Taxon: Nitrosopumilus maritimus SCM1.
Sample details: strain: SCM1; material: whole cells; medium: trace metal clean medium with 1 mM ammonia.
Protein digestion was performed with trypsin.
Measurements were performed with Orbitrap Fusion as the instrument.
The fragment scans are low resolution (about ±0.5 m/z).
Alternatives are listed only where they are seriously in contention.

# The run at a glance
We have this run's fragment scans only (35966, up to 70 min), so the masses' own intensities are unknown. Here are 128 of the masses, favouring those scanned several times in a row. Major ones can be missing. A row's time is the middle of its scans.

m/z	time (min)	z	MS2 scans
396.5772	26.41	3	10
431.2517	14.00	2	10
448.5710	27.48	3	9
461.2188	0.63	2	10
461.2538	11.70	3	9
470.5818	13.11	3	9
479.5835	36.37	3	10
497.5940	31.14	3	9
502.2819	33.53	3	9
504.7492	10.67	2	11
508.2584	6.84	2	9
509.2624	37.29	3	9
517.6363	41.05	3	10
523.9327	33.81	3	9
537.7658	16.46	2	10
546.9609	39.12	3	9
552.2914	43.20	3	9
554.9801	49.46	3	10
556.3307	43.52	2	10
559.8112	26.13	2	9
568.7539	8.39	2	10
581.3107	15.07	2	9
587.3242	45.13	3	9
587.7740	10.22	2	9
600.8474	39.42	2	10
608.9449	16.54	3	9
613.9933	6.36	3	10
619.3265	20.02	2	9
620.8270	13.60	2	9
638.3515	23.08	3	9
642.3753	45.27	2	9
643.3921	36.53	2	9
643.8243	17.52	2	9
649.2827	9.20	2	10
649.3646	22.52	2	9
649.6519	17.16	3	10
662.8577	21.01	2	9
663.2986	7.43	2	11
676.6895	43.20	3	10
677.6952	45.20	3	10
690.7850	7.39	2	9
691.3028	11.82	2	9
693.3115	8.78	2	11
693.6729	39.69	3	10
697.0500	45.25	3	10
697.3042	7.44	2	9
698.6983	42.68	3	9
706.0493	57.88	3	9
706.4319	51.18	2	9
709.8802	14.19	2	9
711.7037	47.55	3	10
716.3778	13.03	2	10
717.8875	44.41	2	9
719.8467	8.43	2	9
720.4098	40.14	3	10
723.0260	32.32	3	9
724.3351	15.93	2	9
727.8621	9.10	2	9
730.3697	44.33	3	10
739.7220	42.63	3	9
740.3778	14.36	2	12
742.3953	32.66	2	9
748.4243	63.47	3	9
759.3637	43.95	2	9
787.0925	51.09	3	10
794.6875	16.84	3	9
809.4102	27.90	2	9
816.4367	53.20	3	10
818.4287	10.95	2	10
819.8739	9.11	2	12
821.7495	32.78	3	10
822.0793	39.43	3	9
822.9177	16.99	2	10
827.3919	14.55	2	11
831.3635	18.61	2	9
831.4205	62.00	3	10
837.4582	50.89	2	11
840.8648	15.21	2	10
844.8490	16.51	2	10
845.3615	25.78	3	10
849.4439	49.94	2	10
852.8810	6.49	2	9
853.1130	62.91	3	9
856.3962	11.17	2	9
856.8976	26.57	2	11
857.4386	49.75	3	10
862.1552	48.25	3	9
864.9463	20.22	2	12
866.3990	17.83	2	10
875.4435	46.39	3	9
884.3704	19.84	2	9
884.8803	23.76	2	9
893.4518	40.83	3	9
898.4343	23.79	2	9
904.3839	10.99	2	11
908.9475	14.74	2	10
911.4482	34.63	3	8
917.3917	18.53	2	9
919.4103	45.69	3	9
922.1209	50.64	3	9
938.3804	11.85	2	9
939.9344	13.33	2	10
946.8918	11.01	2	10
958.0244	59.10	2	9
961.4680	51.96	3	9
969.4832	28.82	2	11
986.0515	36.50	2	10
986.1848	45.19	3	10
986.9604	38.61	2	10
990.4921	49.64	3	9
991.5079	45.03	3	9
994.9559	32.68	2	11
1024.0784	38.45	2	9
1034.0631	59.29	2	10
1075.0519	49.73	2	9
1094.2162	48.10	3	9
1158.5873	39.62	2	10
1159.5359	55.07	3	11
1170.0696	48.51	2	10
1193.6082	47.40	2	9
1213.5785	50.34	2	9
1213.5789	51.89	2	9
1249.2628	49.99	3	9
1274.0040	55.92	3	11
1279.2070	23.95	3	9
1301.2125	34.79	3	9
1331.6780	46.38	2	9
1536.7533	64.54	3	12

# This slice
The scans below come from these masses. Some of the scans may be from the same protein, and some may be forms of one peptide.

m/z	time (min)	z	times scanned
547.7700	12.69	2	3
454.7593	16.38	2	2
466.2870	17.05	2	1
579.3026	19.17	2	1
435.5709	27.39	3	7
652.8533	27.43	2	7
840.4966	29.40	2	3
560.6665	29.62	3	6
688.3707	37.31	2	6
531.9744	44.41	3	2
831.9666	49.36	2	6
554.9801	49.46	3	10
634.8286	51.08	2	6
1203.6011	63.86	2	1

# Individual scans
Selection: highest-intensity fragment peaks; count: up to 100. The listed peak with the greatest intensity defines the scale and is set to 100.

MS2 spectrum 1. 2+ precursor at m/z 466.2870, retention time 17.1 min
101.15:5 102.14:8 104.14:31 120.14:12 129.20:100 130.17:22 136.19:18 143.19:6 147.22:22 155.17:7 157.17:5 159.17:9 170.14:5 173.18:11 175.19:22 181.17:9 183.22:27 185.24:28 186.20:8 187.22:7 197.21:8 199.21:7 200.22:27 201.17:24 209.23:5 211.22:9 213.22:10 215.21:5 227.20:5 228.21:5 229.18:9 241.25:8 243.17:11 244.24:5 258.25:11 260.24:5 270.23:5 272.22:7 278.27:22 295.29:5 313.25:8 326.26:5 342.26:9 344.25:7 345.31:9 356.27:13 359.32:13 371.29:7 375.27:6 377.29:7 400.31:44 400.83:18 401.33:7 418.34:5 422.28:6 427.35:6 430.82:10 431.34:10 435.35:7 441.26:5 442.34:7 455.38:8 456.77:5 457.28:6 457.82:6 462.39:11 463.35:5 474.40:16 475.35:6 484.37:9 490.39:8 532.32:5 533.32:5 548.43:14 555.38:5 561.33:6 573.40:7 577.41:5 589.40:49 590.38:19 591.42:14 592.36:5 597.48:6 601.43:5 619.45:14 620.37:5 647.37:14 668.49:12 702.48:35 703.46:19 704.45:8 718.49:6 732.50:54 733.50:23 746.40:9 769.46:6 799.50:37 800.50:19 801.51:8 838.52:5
Fragment ions: 147.22 = y1; 278.27 = y2; 377.29 = y3; 490.39 = y4; 619.45 = y5; 732.50 = y6; 430.82 = y7^2; 200.22 = b2; 313.25 = b3; 442.34 = b4; 555.38 = b5; 129.20 = y1-H2O; 260.24 = y2-H2O; 359.32 = y3-H2O; 601.43 = y5-H2O; 183.22 = b2-NH3; 295.29 = b3-H2O; 104.14 = M immonium; 620.37 = y5+i; 733.50 = y6+i
Possible sequences: {"AKLELVMK": 0.99}

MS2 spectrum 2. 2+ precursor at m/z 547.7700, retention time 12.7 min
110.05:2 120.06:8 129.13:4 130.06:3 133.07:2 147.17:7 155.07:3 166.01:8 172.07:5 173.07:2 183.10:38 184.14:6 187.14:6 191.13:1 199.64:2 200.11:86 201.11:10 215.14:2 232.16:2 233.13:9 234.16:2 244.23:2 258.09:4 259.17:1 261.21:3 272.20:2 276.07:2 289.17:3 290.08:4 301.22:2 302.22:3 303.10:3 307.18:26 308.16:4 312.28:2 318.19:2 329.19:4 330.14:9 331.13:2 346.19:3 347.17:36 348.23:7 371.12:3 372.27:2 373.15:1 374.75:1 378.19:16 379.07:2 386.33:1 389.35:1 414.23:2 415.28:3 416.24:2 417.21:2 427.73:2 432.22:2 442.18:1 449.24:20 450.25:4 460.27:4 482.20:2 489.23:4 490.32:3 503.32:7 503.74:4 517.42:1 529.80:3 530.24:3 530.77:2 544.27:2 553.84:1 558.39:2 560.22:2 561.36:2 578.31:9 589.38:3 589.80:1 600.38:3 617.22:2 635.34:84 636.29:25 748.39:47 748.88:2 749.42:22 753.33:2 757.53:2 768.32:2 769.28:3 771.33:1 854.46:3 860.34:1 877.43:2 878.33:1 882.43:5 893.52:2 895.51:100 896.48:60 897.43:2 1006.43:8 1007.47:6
Fragment ions: 147.17 = y1; 307.18 = y2; 378.19 = y3; 449.24 = y4; 578.31 = y5; 635.34 = y6; 318.19 = y6^2; 748.39 = y7; 895.51 = y8; 200.11 = b2; 347.17 = b3; 460.27 = b4; 129.13 = y1-H2O; 289.17 = y2-H2O; 183.10 = b2-NH3; 329.19 = b3-H2O; 330.14 = b3-NH3; 172.07 = a2; 120.06 = F immonium; 379.07 = y3+i; 450.25 = y4+i; 636.29 = y6+i; 896.48 = y8+i
Possible sequences: {"AQFLGEAAC[Carbamidomethyl]K": 0.99}

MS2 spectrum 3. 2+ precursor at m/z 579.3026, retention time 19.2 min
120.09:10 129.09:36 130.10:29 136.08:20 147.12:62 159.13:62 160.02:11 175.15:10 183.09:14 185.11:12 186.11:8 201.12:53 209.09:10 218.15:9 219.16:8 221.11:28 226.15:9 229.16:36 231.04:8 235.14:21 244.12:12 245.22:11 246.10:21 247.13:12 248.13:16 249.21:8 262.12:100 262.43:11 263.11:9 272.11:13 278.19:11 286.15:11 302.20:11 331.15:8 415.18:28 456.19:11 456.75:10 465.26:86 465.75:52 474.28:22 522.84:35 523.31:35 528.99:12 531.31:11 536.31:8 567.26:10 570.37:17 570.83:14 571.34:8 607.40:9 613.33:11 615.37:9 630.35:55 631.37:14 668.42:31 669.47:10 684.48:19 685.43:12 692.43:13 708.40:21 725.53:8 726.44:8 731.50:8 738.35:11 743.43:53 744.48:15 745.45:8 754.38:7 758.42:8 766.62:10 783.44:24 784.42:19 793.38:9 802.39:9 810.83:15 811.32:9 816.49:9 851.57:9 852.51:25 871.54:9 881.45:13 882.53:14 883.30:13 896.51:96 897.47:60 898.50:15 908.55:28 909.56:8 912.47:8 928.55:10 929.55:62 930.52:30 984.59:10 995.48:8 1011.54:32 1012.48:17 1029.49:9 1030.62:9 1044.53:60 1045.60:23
Fragment ions: 147.12 = y1; 262.12 = y2; 474.28 = y4; 630.35 = y5; 743.43 = y6; 929.55 = y7; 465.26 = y7^2; 1044.53 = y8; 522.84 = y8^2; 229.16 = b2; 415.18 = b3; 684.48 = b5; 896.51 = b7; 1011.54 = b8; 129.09 = y1-H2O; 244.12 = y2-H2O; 613.33 = y5-NH3; 912.47 = y7-NH3; 201.12 = a2; 570.37 = parent-H2O^2; 159.13 = W immonium; 631.37 = y5+i; 744.48 = y6+i; 897.47 = b7+i; 930.52 = y7+i; 1012.48 = b8+i; 1045.60 = y8+i
Possible sequences: {"LDWIRPDDK": 0.99}

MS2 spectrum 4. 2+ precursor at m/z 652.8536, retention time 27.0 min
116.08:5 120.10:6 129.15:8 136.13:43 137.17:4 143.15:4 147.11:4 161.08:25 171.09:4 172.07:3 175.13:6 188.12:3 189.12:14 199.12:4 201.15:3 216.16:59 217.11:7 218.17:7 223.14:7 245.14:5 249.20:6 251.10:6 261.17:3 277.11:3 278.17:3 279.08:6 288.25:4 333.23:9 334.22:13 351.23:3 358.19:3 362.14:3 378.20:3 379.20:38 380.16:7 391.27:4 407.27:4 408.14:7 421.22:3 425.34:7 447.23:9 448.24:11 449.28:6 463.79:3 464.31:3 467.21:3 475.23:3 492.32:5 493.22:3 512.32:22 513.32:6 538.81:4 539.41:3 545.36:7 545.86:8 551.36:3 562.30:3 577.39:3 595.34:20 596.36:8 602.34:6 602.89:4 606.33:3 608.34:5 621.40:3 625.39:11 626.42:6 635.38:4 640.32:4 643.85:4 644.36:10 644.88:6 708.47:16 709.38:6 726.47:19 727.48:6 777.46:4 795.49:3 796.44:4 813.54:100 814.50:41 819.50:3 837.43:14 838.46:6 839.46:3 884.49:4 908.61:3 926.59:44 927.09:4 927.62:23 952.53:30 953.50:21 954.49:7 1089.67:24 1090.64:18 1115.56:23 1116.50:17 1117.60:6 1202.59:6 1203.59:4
Fragment ions: 175.13 = y1; 288.25 = y2; 425.34 = y3; 512.32 = y4; 625.39 = y5; 726.47 = y6; 813.54 = y7; 926.59 = y8; 1089.67 = y9; 216.16 = b2; 379.20 = b3; 492.32 = b4; 708.47 = y6-H2O; 795.49 = y7-H2O; 796.44 = y7-NH3; 908.61 = y8-H2O; 199.12 = b2-NH3; 362.14 = b3-NH3; 475.23 = b4-NH3; 562.30 = b5-NH3; 188.12 = a2; 351.23 = a3; 464.31 = a4; 551.36 = a5; 136.13 = Y immonium; 380.16 = b3+i; 513.32 = y4+i; 727.48 = y6+i; 814.50 = y7+i; 1090.64 = y9+i
Possible sequences: {"TNYLSTISHLR": 0.99}

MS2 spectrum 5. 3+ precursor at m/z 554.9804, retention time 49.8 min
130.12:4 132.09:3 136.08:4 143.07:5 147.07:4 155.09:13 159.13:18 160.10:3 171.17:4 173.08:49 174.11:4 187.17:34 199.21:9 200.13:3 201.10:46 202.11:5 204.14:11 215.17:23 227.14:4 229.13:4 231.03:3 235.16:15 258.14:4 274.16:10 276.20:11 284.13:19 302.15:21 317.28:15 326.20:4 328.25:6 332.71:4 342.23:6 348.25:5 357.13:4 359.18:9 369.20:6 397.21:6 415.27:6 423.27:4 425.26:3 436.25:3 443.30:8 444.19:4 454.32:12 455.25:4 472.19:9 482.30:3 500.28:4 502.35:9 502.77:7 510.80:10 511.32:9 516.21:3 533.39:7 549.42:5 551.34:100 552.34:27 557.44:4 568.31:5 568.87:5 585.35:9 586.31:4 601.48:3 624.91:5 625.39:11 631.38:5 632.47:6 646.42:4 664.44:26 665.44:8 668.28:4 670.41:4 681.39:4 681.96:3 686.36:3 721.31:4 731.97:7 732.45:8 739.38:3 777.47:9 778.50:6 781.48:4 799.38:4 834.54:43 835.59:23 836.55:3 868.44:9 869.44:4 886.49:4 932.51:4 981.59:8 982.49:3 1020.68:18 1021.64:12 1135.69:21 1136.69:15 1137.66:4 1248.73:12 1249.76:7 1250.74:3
Fragment ions: 147.07 = y1; 204.14 = y2; 317.28 = y3; 454.32 = y4; 551.34 = y5; 276.20 = y5^2; 664.44 = y6; 777.47 = y7; 834.54 = y8; 1020.68 = y9; 510.80 = y9^2; 1135.69 = y10; 568.31 = y10^2; 1248.73 = y11; 624.91 = y11^2; 681.39 = y12^2; 731.97 = y13^2; 201.10 = b2; 302.15 = b3; 886.49 = b8; 130.12 = y1-NH3; 187.17 = y2-NH3; 436.25 = y4-H2O; 646.42 = y6-H2O; 284.13 = b3-H2O; 397.21 = b4-H2O; 868.44 = b8-H2O; 173.08 = a2; 274.16 = a3; 159.13 = W immonium; 455.25 = y4+i; 552.34 = y5+i; 665.44 = y6+i; 835.59 = y8+i; 869.44 = b8-H2O+i; 1021.64 = y9+i; 1136.69 = y10+i; 1249.76 = y11+i
Possible sequences: {"AETLLDWGLLPHLGK": 0.99}

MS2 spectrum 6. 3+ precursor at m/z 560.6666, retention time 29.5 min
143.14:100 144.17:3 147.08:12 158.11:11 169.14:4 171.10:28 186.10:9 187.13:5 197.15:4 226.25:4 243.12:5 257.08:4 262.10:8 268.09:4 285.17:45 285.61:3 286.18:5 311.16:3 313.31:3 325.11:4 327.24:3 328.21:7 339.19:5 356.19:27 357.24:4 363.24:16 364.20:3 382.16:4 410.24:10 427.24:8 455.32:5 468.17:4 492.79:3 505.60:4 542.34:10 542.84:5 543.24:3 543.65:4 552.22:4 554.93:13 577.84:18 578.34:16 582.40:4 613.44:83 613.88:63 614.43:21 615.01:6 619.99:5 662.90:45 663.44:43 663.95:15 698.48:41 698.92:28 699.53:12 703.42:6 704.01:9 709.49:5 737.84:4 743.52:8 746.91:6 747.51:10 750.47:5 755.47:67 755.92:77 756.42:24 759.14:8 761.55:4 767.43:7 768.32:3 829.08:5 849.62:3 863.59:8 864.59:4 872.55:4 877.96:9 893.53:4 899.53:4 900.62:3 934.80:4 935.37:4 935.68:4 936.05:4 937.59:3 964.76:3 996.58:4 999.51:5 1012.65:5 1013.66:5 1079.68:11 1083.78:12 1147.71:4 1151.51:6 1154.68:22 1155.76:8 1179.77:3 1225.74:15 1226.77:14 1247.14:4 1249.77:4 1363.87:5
Fragment ions: 147.08 = y1; 262.10 = y2; 363.24 = y3; 743.52 = y7; 899.53 = y8; 1012.65 = y9; 1083.78 = y10; 542.34 = y10^2; 1154.68 = y11; 577.84 = y11^2; 1225.74 = y12; 613.44 = y12^2; 662.90 = y13^2; 698.48 = y14^2; 755.92 = y15^2; 171.10 = b2; 285.17 = b3; 356.19 = b4; 455.32 = b5; 937.59 = b10; 767.43 = b16^2; 268.09 = b3-NH3; 339.19 = b4-NH3; 143.14 = a2; 257.08 = a3; 328.21 = a4; 554.93 = parent-H2O^3; 357.24 = b4+i; 364.20 = y3+i; 1155.76 = y11+i; 1226.77 = y12+i
Possible sequences: {"GINAVAAAIRPGIITDK": 0.99}

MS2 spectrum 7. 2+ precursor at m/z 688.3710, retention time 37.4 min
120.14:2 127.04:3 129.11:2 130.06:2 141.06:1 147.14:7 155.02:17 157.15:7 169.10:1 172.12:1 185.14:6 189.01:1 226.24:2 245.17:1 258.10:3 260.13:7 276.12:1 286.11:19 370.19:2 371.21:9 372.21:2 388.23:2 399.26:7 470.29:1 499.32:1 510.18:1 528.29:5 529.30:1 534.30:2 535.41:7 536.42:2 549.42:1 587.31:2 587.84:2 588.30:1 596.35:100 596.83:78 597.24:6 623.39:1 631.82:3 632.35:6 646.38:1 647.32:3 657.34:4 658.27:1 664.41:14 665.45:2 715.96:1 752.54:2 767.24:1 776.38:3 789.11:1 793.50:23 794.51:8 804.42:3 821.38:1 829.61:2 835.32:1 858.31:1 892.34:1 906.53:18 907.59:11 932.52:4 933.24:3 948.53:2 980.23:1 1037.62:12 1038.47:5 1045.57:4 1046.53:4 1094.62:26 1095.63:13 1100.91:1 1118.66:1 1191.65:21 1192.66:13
Fragment ions: 147.14 = y1; 260.13 = y2; 388.23 = y3; 535.41 = y4; 664.41 = y5; 793.50 = y6; 906.53 = y7; 1037.62 = y8; 1094.62 = y9; 1191.65 = y10; 596.35 = y10^2; 631.82 = y11^2; 185.14 = b2; 371.21 = y3-NH3; 647.32 = y5-NH3; 776.38 = y6-NH3; 587.31 = y10-H2O^2; 157.15 = a2; 120.14 = F immonium; 372.21 = y3-NH3+i; 536.42 = y4+i; 665.45 = y5+i; 794.51 = y6+i; 907.59 = y7+i; 1038.47 = y8+i; 1095.63 = y9+i; 1192.66 = y10+i
Possible sequences: {"IAPGMLEEFQIK": 0.99}

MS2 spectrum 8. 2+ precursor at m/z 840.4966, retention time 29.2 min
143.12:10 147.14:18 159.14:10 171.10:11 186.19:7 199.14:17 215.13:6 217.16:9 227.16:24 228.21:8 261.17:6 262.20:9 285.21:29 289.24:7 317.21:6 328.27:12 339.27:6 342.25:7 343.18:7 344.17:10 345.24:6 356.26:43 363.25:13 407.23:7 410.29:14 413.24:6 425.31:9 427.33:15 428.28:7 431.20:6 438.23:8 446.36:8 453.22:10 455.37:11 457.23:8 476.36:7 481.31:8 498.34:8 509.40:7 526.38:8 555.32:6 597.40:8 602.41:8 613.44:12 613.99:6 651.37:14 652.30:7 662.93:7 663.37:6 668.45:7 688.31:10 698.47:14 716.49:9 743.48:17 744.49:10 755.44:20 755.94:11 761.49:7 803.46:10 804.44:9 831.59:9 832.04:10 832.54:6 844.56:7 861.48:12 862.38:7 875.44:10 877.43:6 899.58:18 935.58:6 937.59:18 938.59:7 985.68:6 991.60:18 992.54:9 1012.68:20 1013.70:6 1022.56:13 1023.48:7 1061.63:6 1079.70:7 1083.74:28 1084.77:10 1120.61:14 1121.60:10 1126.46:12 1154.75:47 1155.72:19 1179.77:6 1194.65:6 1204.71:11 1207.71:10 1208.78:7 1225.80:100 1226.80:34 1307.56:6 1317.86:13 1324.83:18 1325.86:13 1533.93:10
Same neutral mass as scan 6, in a different charge state and at about the same time. Recurring here: scan 6's y9, y10, y11, y12, y12^2, y13^2, y14^2 and y15^2.
Fragment ions: 147.14 = y1; 262.20 = y2; 363.25 = y3; 476.36 = y4; 743.48 = y7; 899.58 = y8; 1012.68 = y9; 1083.74 = y10; 1154.75 = y11; 1225.80 = y12; 613.44 = y12^2; 1324.83 = y13; 662.93 = y13^2; 698.47 = y14^2; 755.44 = y15^2; 171.10 = b2; 285.21 = b3; 356.26 = b4; 455.37 = b5; 526.38 = b6; 597.40 = b7; 668.45 = b8; 937.59 = b10; 1204.71 = b13; 1317.86 = b14; 1533.93 = b16; 339.27 = b4-NH3; 438.23 = b5-NH3; 509.40 = b6-NH3; 651.37 = b8-NH3; 143.12 = a2; 328.27 = a4; 427.33 = a5; 498.34 = a6; 831.59 = parent-H2O^2; 652.30 = b8-NH3+i; 744.49 = y7+i; 938.59 = b10+i; 1013.70 = y9+i; 1084.77 = y10+i; 1155.72 = y11+i; 1226.80 = y12+i; 1325.86 = y13+i
Possible sequences: {"GINAVAAAIRPGIITDK": 0.99}

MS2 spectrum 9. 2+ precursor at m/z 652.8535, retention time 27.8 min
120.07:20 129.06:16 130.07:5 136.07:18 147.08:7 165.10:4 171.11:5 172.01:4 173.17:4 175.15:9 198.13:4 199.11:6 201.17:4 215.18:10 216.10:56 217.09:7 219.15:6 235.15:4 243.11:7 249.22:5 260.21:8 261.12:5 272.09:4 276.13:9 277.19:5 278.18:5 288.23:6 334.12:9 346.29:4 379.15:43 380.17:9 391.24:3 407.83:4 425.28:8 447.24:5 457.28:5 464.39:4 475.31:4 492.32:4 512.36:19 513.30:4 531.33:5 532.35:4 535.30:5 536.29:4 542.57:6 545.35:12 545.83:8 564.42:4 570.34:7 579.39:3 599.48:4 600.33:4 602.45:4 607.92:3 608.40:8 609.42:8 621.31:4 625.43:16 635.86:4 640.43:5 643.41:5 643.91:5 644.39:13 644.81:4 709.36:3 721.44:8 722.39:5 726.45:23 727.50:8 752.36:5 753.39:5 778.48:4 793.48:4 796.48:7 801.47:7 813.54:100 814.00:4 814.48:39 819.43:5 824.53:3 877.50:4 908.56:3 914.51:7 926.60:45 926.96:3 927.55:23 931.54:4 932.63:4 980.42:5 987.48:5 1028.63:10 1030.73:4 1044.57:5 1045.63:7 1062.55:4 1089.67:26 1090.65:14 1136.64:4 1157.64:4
Same precursor as scan 4. Recurring here: that scan's y2, y3, y4, y5, y6, y7, y8 and y9.
Fragment ions: 175.15 = y1; 288.23 = y2; 425.28 = y3; 512.36 = y4; 625.43 = y5; 726.45 = y6; 813.54 = y7; 926.60 = y8; 1089.67 = y9; 545.35 = y9^2; 216.10 = b2; 379.15 = b3; 492.32 = b4; 579.39 = b5; 793.48 = b7; 608.40 = y5-NH3; 796.48 = y7-NH3; 908.56 = y8-H2O; 198.13 = b2-H2O; 199.11 = b2-NH3; 475.31 = b4-NH3; 136.07 = Y immonium; 380.17 = b3+i; 513.30 = y4+i; 727.50 = y6+i; 1090.65 = y9+i
Possible sequences: {"TNYLSTISHLR": 0.99}

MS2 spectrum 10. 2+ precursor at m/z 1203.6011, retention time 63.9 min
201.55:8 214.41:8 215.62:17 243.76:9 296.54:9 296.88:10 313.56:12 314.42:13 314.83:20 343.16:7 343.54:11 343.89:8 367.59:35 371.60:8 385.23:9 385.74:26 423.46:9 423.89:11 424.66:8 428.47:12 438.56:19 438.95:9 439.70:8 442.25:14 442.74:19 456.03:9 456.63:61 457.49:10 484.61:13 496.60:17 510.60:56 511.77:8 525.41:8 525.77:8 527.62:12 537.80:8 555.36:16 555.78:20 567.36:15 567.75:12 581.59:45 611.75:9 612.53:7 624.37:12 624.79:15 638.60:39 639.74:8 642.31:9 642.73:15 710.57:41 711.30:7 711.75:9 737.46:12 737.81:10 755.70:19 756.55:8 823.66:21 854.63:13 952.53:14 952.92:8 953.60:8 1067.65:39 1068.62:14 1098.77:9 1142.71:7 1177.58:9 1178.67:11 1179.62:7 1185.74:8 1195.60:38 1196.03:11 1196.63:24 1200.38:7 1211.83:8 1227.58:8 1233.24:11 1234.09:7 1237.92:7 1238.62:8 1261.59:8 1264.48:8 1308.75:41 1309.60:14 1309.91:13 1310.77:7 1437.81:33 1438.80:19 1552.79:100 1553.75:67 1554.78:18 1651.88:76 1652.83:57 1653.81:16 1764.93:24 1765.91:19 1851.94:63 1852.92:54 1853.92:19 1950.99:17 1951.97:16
Fragment ions: 423.46 = y3; 510.60 = y4; 581.59 = y5; 710.57 = y6; 823.66 = y7; 952.53 = y8; 1067.65 = y9; 1195.60 = y10; 1308.75 = y11; 1437.81 = y12; 1552.79 = y13; 1651.88 = y14; 1764.93 = y15; 1851.94 = y16; 1950.99 = y17; 314.42 = b3; 385.23 = b4; 456.63 = b5; 555.36 = b6; 642.73 = b7; 755.70 = b8; 854.63 = b9; 1098.77 = b11; 1211.83 = b12; 1178.67 = y10-NH3; 438.56 = b5-H2O; 624.37 = b7-H2O; 737.46 = b8-H2O; 428.47 = a5; 457.49 = b5+i; 511.77 = y4+i; 756.55 = b8+i; 1068.62 = y9+i; 1179.62 = y10-NH3+i; 1309.60 = y11+i; 1438.80 = y12+i; 1553.75 = y13+i; 1652.83 = y14+i; 1765.91 = y15+i; 1852.92 = y16+i; 1951.97 = y17+i
Possible sequences: {"EIAAAVSLVDELQDELEASFEK": 0.99}

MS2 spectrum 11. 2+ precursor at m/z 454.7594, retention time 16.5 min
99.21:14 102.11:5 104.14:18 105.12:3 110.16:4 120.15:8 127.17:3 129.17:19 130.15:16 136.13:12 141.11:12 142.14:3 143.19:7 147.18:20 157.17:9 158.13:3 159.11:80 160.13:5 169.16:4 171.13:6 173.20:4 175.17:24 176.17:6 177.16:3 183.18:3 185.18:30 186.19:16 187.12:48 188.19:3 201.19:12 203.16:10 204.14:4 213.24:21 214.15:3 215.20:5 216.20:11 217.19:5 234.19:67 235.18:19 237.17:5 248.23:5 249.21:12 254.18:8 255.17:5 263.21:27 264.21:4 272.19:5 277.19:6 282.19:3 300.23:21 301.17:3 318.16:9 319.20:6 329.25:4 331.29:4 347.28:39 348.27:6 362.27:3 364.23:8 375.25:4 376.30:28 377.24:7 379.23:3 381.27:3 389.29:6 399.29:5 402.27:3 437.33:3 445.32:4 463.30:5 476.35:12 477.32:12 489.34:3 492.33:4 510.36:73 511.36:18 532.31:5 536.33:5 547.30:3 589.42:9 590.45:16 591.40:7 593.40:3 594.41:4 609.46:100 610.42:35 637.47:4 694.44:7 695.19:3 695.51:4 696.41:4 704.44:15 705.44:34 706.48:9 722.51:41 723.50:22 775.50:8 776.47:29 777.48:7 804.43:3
Fragment ions: 147.18 = y1; 234.19 = y2; 347.28 = y3; 510.36 = y4; 609.46 = y5; 722.51 = y6; 187.12 = b2; 300.23 = b3; 399.29 = b4; 129.17 = y1-H2O; 216.20 = y2-H2O; 329.25 = y3-H2O; 492.33 = y4-H2O; 705.44 = y6-NH3; 775.50 = y7-H2O; 776.47 = y7-NH3; 169.16 = b2-H2O; 282.19 = b3-H2O; 381.27 = b4-H2O; 159.11 = a2; 272.19 = a3; 136.13 = Y immonium; 511.36 = y4+i; 610.42 = y5+i; 706.48 = y6-NH3+i; 723.50 = y6+i; 777.48 = y7-NH3+i
Possible sequences: {"DAIVYISK": 0.99}

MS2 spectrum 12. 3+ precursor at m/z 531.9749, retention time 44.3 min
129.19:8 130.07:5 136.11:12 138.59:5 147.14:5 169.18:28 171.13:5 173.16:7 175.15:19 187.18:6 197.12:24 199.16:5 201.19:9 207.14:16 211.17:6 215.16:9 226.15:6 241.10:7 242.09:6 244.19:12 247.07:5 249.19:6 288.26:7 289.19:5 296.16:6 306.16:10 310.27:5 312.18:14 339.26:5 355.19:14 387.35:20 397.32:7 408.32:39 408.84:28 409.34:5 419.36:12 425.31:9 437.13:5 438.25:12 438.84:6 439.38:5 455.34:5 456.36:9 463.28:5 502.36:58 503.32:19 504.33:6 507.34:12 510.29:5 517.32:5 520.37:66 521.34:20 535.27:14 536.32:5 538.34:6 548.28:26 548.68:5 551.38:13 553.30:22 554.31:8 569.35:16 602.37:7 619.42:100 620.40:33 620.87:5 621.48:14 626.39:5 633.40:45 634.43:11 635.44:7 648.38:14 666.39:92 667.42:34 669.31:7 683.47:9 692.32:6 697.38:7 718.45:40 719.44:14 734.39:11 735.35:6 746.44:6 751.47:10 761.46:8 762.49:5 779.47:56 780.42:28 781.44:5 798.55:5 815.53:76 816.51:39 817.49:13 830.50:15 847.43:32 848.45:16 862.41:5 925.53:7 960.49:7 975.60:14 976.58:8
Fragment ions: 175.15 = y1; 306.16 = y2; 419.36 = y3; 520.37 = y4; 619.42 = y5; 718.45 = y6; 815.53 = y7; 408.32 = y7^2; 211.17 = b2; 355.19 = b4; 551.38 = b6; 666.39 = b7; 779.47 = b8; 438.84 = b9^2; 975.60 = b10; 502.36 = y4-H2O; 602.37 = y5-NH3; 683.47 = y13-H2O^2; 648.38 = b7-H2O; 761.46 = b8-H2O; 521.34 = y4+i; 667.42 = b7+i; 719.44 = y6+i; 780.42 = b8+i; 816.51 = y7+i; 976.58 = b10+i
Possible sequences: {"IPGSPVDIPVVTLMR": 0.99}

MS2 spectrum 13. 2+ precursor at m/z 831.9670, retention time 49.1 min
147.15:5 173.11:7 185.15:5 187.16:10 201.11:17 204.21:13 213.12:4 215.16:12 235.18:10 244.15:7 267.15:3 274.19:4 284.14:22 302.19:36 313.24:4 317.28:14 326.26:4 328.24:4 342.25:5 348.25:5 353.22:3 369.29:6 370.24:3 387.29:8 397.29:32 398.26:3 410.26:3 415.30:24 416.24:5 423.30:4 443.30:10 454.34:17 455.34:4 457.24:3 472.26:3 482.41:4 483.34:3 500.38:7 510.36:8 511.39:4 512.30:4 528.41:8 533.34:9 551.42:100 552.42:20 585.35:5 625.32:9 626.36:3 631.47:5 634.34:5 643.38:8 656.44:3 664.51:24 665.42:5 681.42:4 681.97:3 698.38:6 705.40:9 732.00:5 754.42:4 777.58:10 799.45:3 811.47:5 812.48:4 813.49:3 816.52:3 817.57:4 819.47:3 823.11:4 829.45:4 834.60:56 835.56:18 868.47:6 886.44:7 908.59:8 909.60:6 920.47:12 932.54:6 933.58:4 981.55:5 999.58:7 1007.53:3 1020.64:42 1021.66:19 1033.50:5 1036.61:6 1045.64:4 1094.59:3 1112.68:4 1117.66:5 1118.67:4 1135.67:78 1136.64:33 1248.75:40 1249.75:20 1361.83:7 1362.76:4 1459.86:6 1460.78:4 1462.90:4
Same neutral mass as scan 5, in a different charge state. The peaks in common include scan 5's y6, y7, y8, y9, y10, y11, y12^2 and y13^2.
Fragment ions: 147.15 = y1; 204.21 = y2; 317.28 = y3; 454.34 = y4; 551.42 = y5; 664.51 = y6; 777.58 = y7; 834.60 = y8; 1020.64 = y9; 1135.67 = y10; 1248.75 = y11; 1361.83 = y12; 681.42 = y12^2; 1462.90 = y13; 732.00 = y13^2; 201.11 = b2; 302.19 = b3; 415.30 = b4; 528.41 = b5; 643.38 = b6; 829.45 = b7; 886.44 = b8; 999.58 = b9; 1112.68 = b10; 1459.86 = b13; 187.16 = y2-NH3; 533.34 = y5-H2O; 816.52 = y8-H2O; 817.57 = y8-NH3; 1117.66 = y10-H2O; 284.14 = b3-H2O; 397.29 = b4-H2O; 510.36 = b5-H2O; 625.32 = b6-H2O; 811.47 = b7-H2O; 868.47 = b8-H2O; 981.55 = b9-H2O; 1094.59 = b10-H2O; 173.11 = a2; 274.19 = a3; 387.29 = a4; 500.38 = a5; 823.11 = parent-H2O^2; 416.24 = b4+i; 455.34 = y4+i; 552.42 = y5+i; 665.42 = y6+i; 835.56 = y8+i; 1021.66 = y9+i; 1136.64 = y10+i; 1249.75 = y11+i; 1362.76 = y12+i; 1460.78 = b13+i
Possible sequences: {"AETLLDWGLLPHLGK": 0.99}

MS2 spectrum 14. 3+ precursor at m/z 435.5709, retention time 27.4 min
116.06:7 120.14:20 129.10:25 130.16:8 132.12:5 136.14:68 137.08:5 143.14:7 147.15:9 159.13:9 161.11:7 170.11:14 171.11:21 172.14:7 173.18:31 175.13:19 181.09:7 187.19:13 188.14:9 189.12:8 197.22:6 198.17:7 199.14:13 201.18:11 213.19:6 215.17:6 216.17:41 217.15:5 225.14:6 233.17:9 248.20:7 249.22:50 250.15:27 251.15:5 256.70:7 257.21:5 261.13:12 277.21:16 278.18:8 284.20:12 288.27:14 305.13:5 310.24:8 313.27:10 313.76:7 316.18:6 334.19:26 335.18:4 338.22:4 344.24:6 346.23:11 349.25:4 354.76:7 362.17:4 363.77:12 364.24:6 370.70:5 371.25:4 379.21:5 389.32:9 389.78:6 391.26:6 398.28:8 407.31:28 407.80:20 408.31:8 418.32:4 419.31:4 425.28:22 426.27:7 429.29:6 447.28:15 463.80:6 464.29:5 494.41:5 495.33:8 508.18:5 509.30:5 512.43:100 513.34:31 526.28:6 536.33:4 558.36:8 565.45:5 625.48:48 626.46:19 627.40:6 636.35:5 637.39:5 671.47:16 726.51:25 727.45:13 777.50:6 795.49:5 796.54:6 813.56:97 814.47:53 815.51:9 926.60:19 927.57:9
Same neutral mass as scan 9, in a different charge state and at about the same time. Recurring here: that scan's y1, y2, y3, y4, y5, y6, y7 and y8.
Fragment ions: 175.13 = y1; 288.27 = y2; 425.28 = y3; 512.43 = y4; 625.48 = y5; 313.27 = y5^2; 726.51 = y6; 363.77 = y6^2; 813.56 = y7; 926.60 = y8; 463.80 = y8^2; 216.17 = b2; 379.21 = b3; 495.33 = y4-NH3; 198.17 = b2-H2O; 199.14 = b2-NH3; 362.17 = b3-NH3; 407.31 = y7^2 or y3-H2O; 136.14 = Y immonium; 426.27 = y3+i; 513.34 = y4+i; 626.46 = y5+i; 727.45 = y6+i; 814.47 = y7+i; 927.57 = y8+i
Possible sequences: {"TNYLSTISHLR": 0.99}

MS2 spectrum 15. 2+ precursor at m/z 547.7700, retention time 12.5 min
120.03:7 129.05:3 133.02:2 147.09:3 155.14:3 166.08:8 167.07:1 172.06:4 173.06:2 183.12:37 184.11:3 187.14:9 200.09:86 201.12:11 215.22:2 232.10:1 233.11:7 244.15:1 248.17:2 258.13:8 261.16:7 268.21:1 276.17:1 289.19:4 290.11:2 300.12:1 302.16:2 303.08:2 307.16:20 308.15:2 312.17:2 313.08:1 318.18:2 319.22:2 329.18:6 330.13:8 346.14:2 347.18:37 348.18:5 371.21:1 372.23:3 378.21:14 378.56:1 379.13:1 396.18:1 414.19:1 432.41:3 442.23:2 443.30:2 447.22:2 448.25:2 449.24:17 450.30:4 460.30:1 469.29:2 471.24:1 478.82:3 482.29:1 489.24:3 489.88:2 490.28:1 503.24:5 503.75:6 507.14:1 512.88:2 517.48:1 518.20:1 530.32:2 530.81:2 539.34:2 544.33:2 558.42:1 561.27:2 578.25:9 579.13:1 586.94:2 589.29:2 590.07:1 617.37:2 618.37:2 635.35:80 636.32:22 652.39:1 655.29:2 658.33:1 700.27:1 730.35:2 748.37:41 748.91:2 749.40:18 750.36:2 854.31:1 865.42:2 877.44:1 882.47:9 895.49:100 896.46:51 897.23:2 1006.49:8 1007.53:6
Same precursor as scan 2 and at about the same time. The peaks in common include that scan's y1, y2, y3, y4, y5, y6, y7 and y8.
Fragment ions: 147.09 = y1; 307.16 = y2; 378.21 = y3; 449.24 = y4; 578.25 = y5; 635.35 = y6; 748.37 = y7; 895.49 = y8; 448.25 = y8^2; 200.09 = b2; 347.18 = b3; 129.05 = y1-H2O; 289.19 = y2-H2O; 617.37 = y6-H2O; 1006.49 = y9-NH3; 183.12 = b2-NH3; 329.18 = b3-H2O; 330.13 = b3-NH3; 442.23 = b4-H2O; 172.06 = a2; 489.24 = a5; 120.03 = F immonium; 450.30 = y4+i; 579.13 = y5+i; 636.32 = y6+i; 896.46 = y8+i; 1007.53 = y9-NH3+i
Possible sequences: {"AQFLGEAAC[Carbamidomethyl]K": 0.99}

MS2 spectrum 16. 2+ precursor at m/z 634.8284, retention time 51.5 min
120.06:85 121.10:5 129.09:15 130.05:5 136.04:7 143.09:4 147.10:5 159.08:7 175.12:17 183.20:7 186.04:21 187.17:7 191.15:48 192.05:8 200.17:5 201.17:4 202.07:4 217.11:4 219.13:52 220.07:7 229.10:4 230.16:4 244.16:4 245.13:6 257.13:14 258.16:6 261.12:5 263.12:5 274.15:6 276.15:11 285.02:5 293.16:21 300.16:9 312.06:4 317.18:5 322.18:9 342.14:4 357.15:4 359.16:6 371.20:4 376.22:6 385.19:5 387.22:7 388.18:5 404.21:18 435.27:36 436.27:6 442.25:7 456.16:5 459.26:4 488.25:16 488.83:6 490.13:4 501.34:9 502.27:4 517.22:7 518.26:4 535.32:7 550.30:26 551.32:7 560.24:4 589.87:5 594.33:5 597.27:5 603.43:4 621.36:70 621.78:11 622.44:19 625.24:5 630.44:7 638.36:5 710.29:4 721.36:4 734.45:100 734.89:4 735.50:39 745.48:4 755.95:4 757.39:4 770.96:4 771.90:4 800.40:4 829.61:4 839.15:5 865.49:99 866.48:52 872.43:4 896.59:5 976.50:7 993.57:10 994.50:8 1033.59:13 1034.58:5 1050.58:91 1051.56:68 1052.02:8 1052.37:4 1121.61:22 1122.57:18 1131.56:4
Fragment ions: 175.12 = y1; 322.18 = y2; 435.27 = y3; 550.30 = y4; 621.36 = y5; 734.45 = y6; 865.49 = y7; 993.57 = y8; 1050.58 = y9; 1121.61 = y10; 219.13 = b2; 276.15 = b3; 404.21 = b4; 535.32 = b5; 603.43 = y5-H2O; 976.50 = y8-NH3; 488.25 = y8-H2O^2; 1033.59 = y9-NH3; 387.22 = b4-NH3; 517.22 = b5-H2O; 191.15 = a2; 376.22 = a4; 436.27 = y3+i; 551.32 = y4+i; 866.48 = y7+i; 994.50 = y8+i; 1034.58 = y9-NH3+i; 1051.56 = y9+i; 1122.57 = y10+i
Possible sequences: {"FAGQMLADLFR": 0.99}

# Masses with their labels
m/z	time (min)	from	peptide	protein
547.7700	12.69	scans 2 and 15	AQFLGEAAC[Carbamidomethyl]K	DNA-directed RNA polymerase subunit beta (A9A459)
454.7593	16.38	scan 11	DAIVYISK	DNA-directed RNA polymerase subunit beta (A9A459)
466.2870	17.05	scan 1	AKLELVMK	DNA-directed RNA polymerase subunit beta (A9A459)
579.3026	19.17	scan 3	LDWIRPDDK	DNA-directed RNA polymerase subunit beta (A9A459)
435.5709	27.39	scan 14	TNYLSTISHLR	DNA-directed RNA polymerase subunit beta (A9A459)
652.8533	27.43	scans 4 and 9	TNYLSTISHLR	DNA-directed RNA polymerase subunit beta (A9A459)
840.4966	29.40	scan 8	GINAVAAAIRPGIITDK	DNA-directed RNA polymerase subunit beta (A9A459)
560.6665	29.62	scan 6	GINAVAAAIRPGIITDK	DNA-directed RNA polymerase subunit beta (A9A459)
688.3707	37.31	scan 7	IAPGMLEEFQIK	DNA-directed RNA polymerase subunit beta (A9A459)
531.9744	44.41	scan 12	IPGSPVDIPVVTLMR	DNA-directed RNA polymerase subunit beta (A9A459)
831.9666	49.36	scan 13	AETLLDWGLLPHLGK	DNA-directed RNA polymerase subunit beta (A9A459)
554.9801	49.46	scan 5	AETLLDWGLLPHLGK	DNA-directed RNA polymerase subunit beta (A9A459)
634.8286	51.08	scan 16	FAGQMLADLFR	DNA-directed RNA polymerase subunit beta (A9A459)
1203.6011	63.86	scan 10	EIAAAVSLVDELQDELEASFEK	DNA-directed RNA polymerase subunit beta (A9A459)

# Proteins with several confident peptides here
- Scans 1, 2, 3, 4, 5, 6, 7, 8, 9, 10, 11, 12, 13, 14, 15 and 16: 11 peptides of DNA-directed RNA polymerase subunit beta (Nmar_0347, A9A459). These scans cover residues 198-205, 214-228, 237-258, 267-274, 276-287, 289-303, 312-321, 327-335, 345-355, 377-393 and 417-427 of its 1115 residues.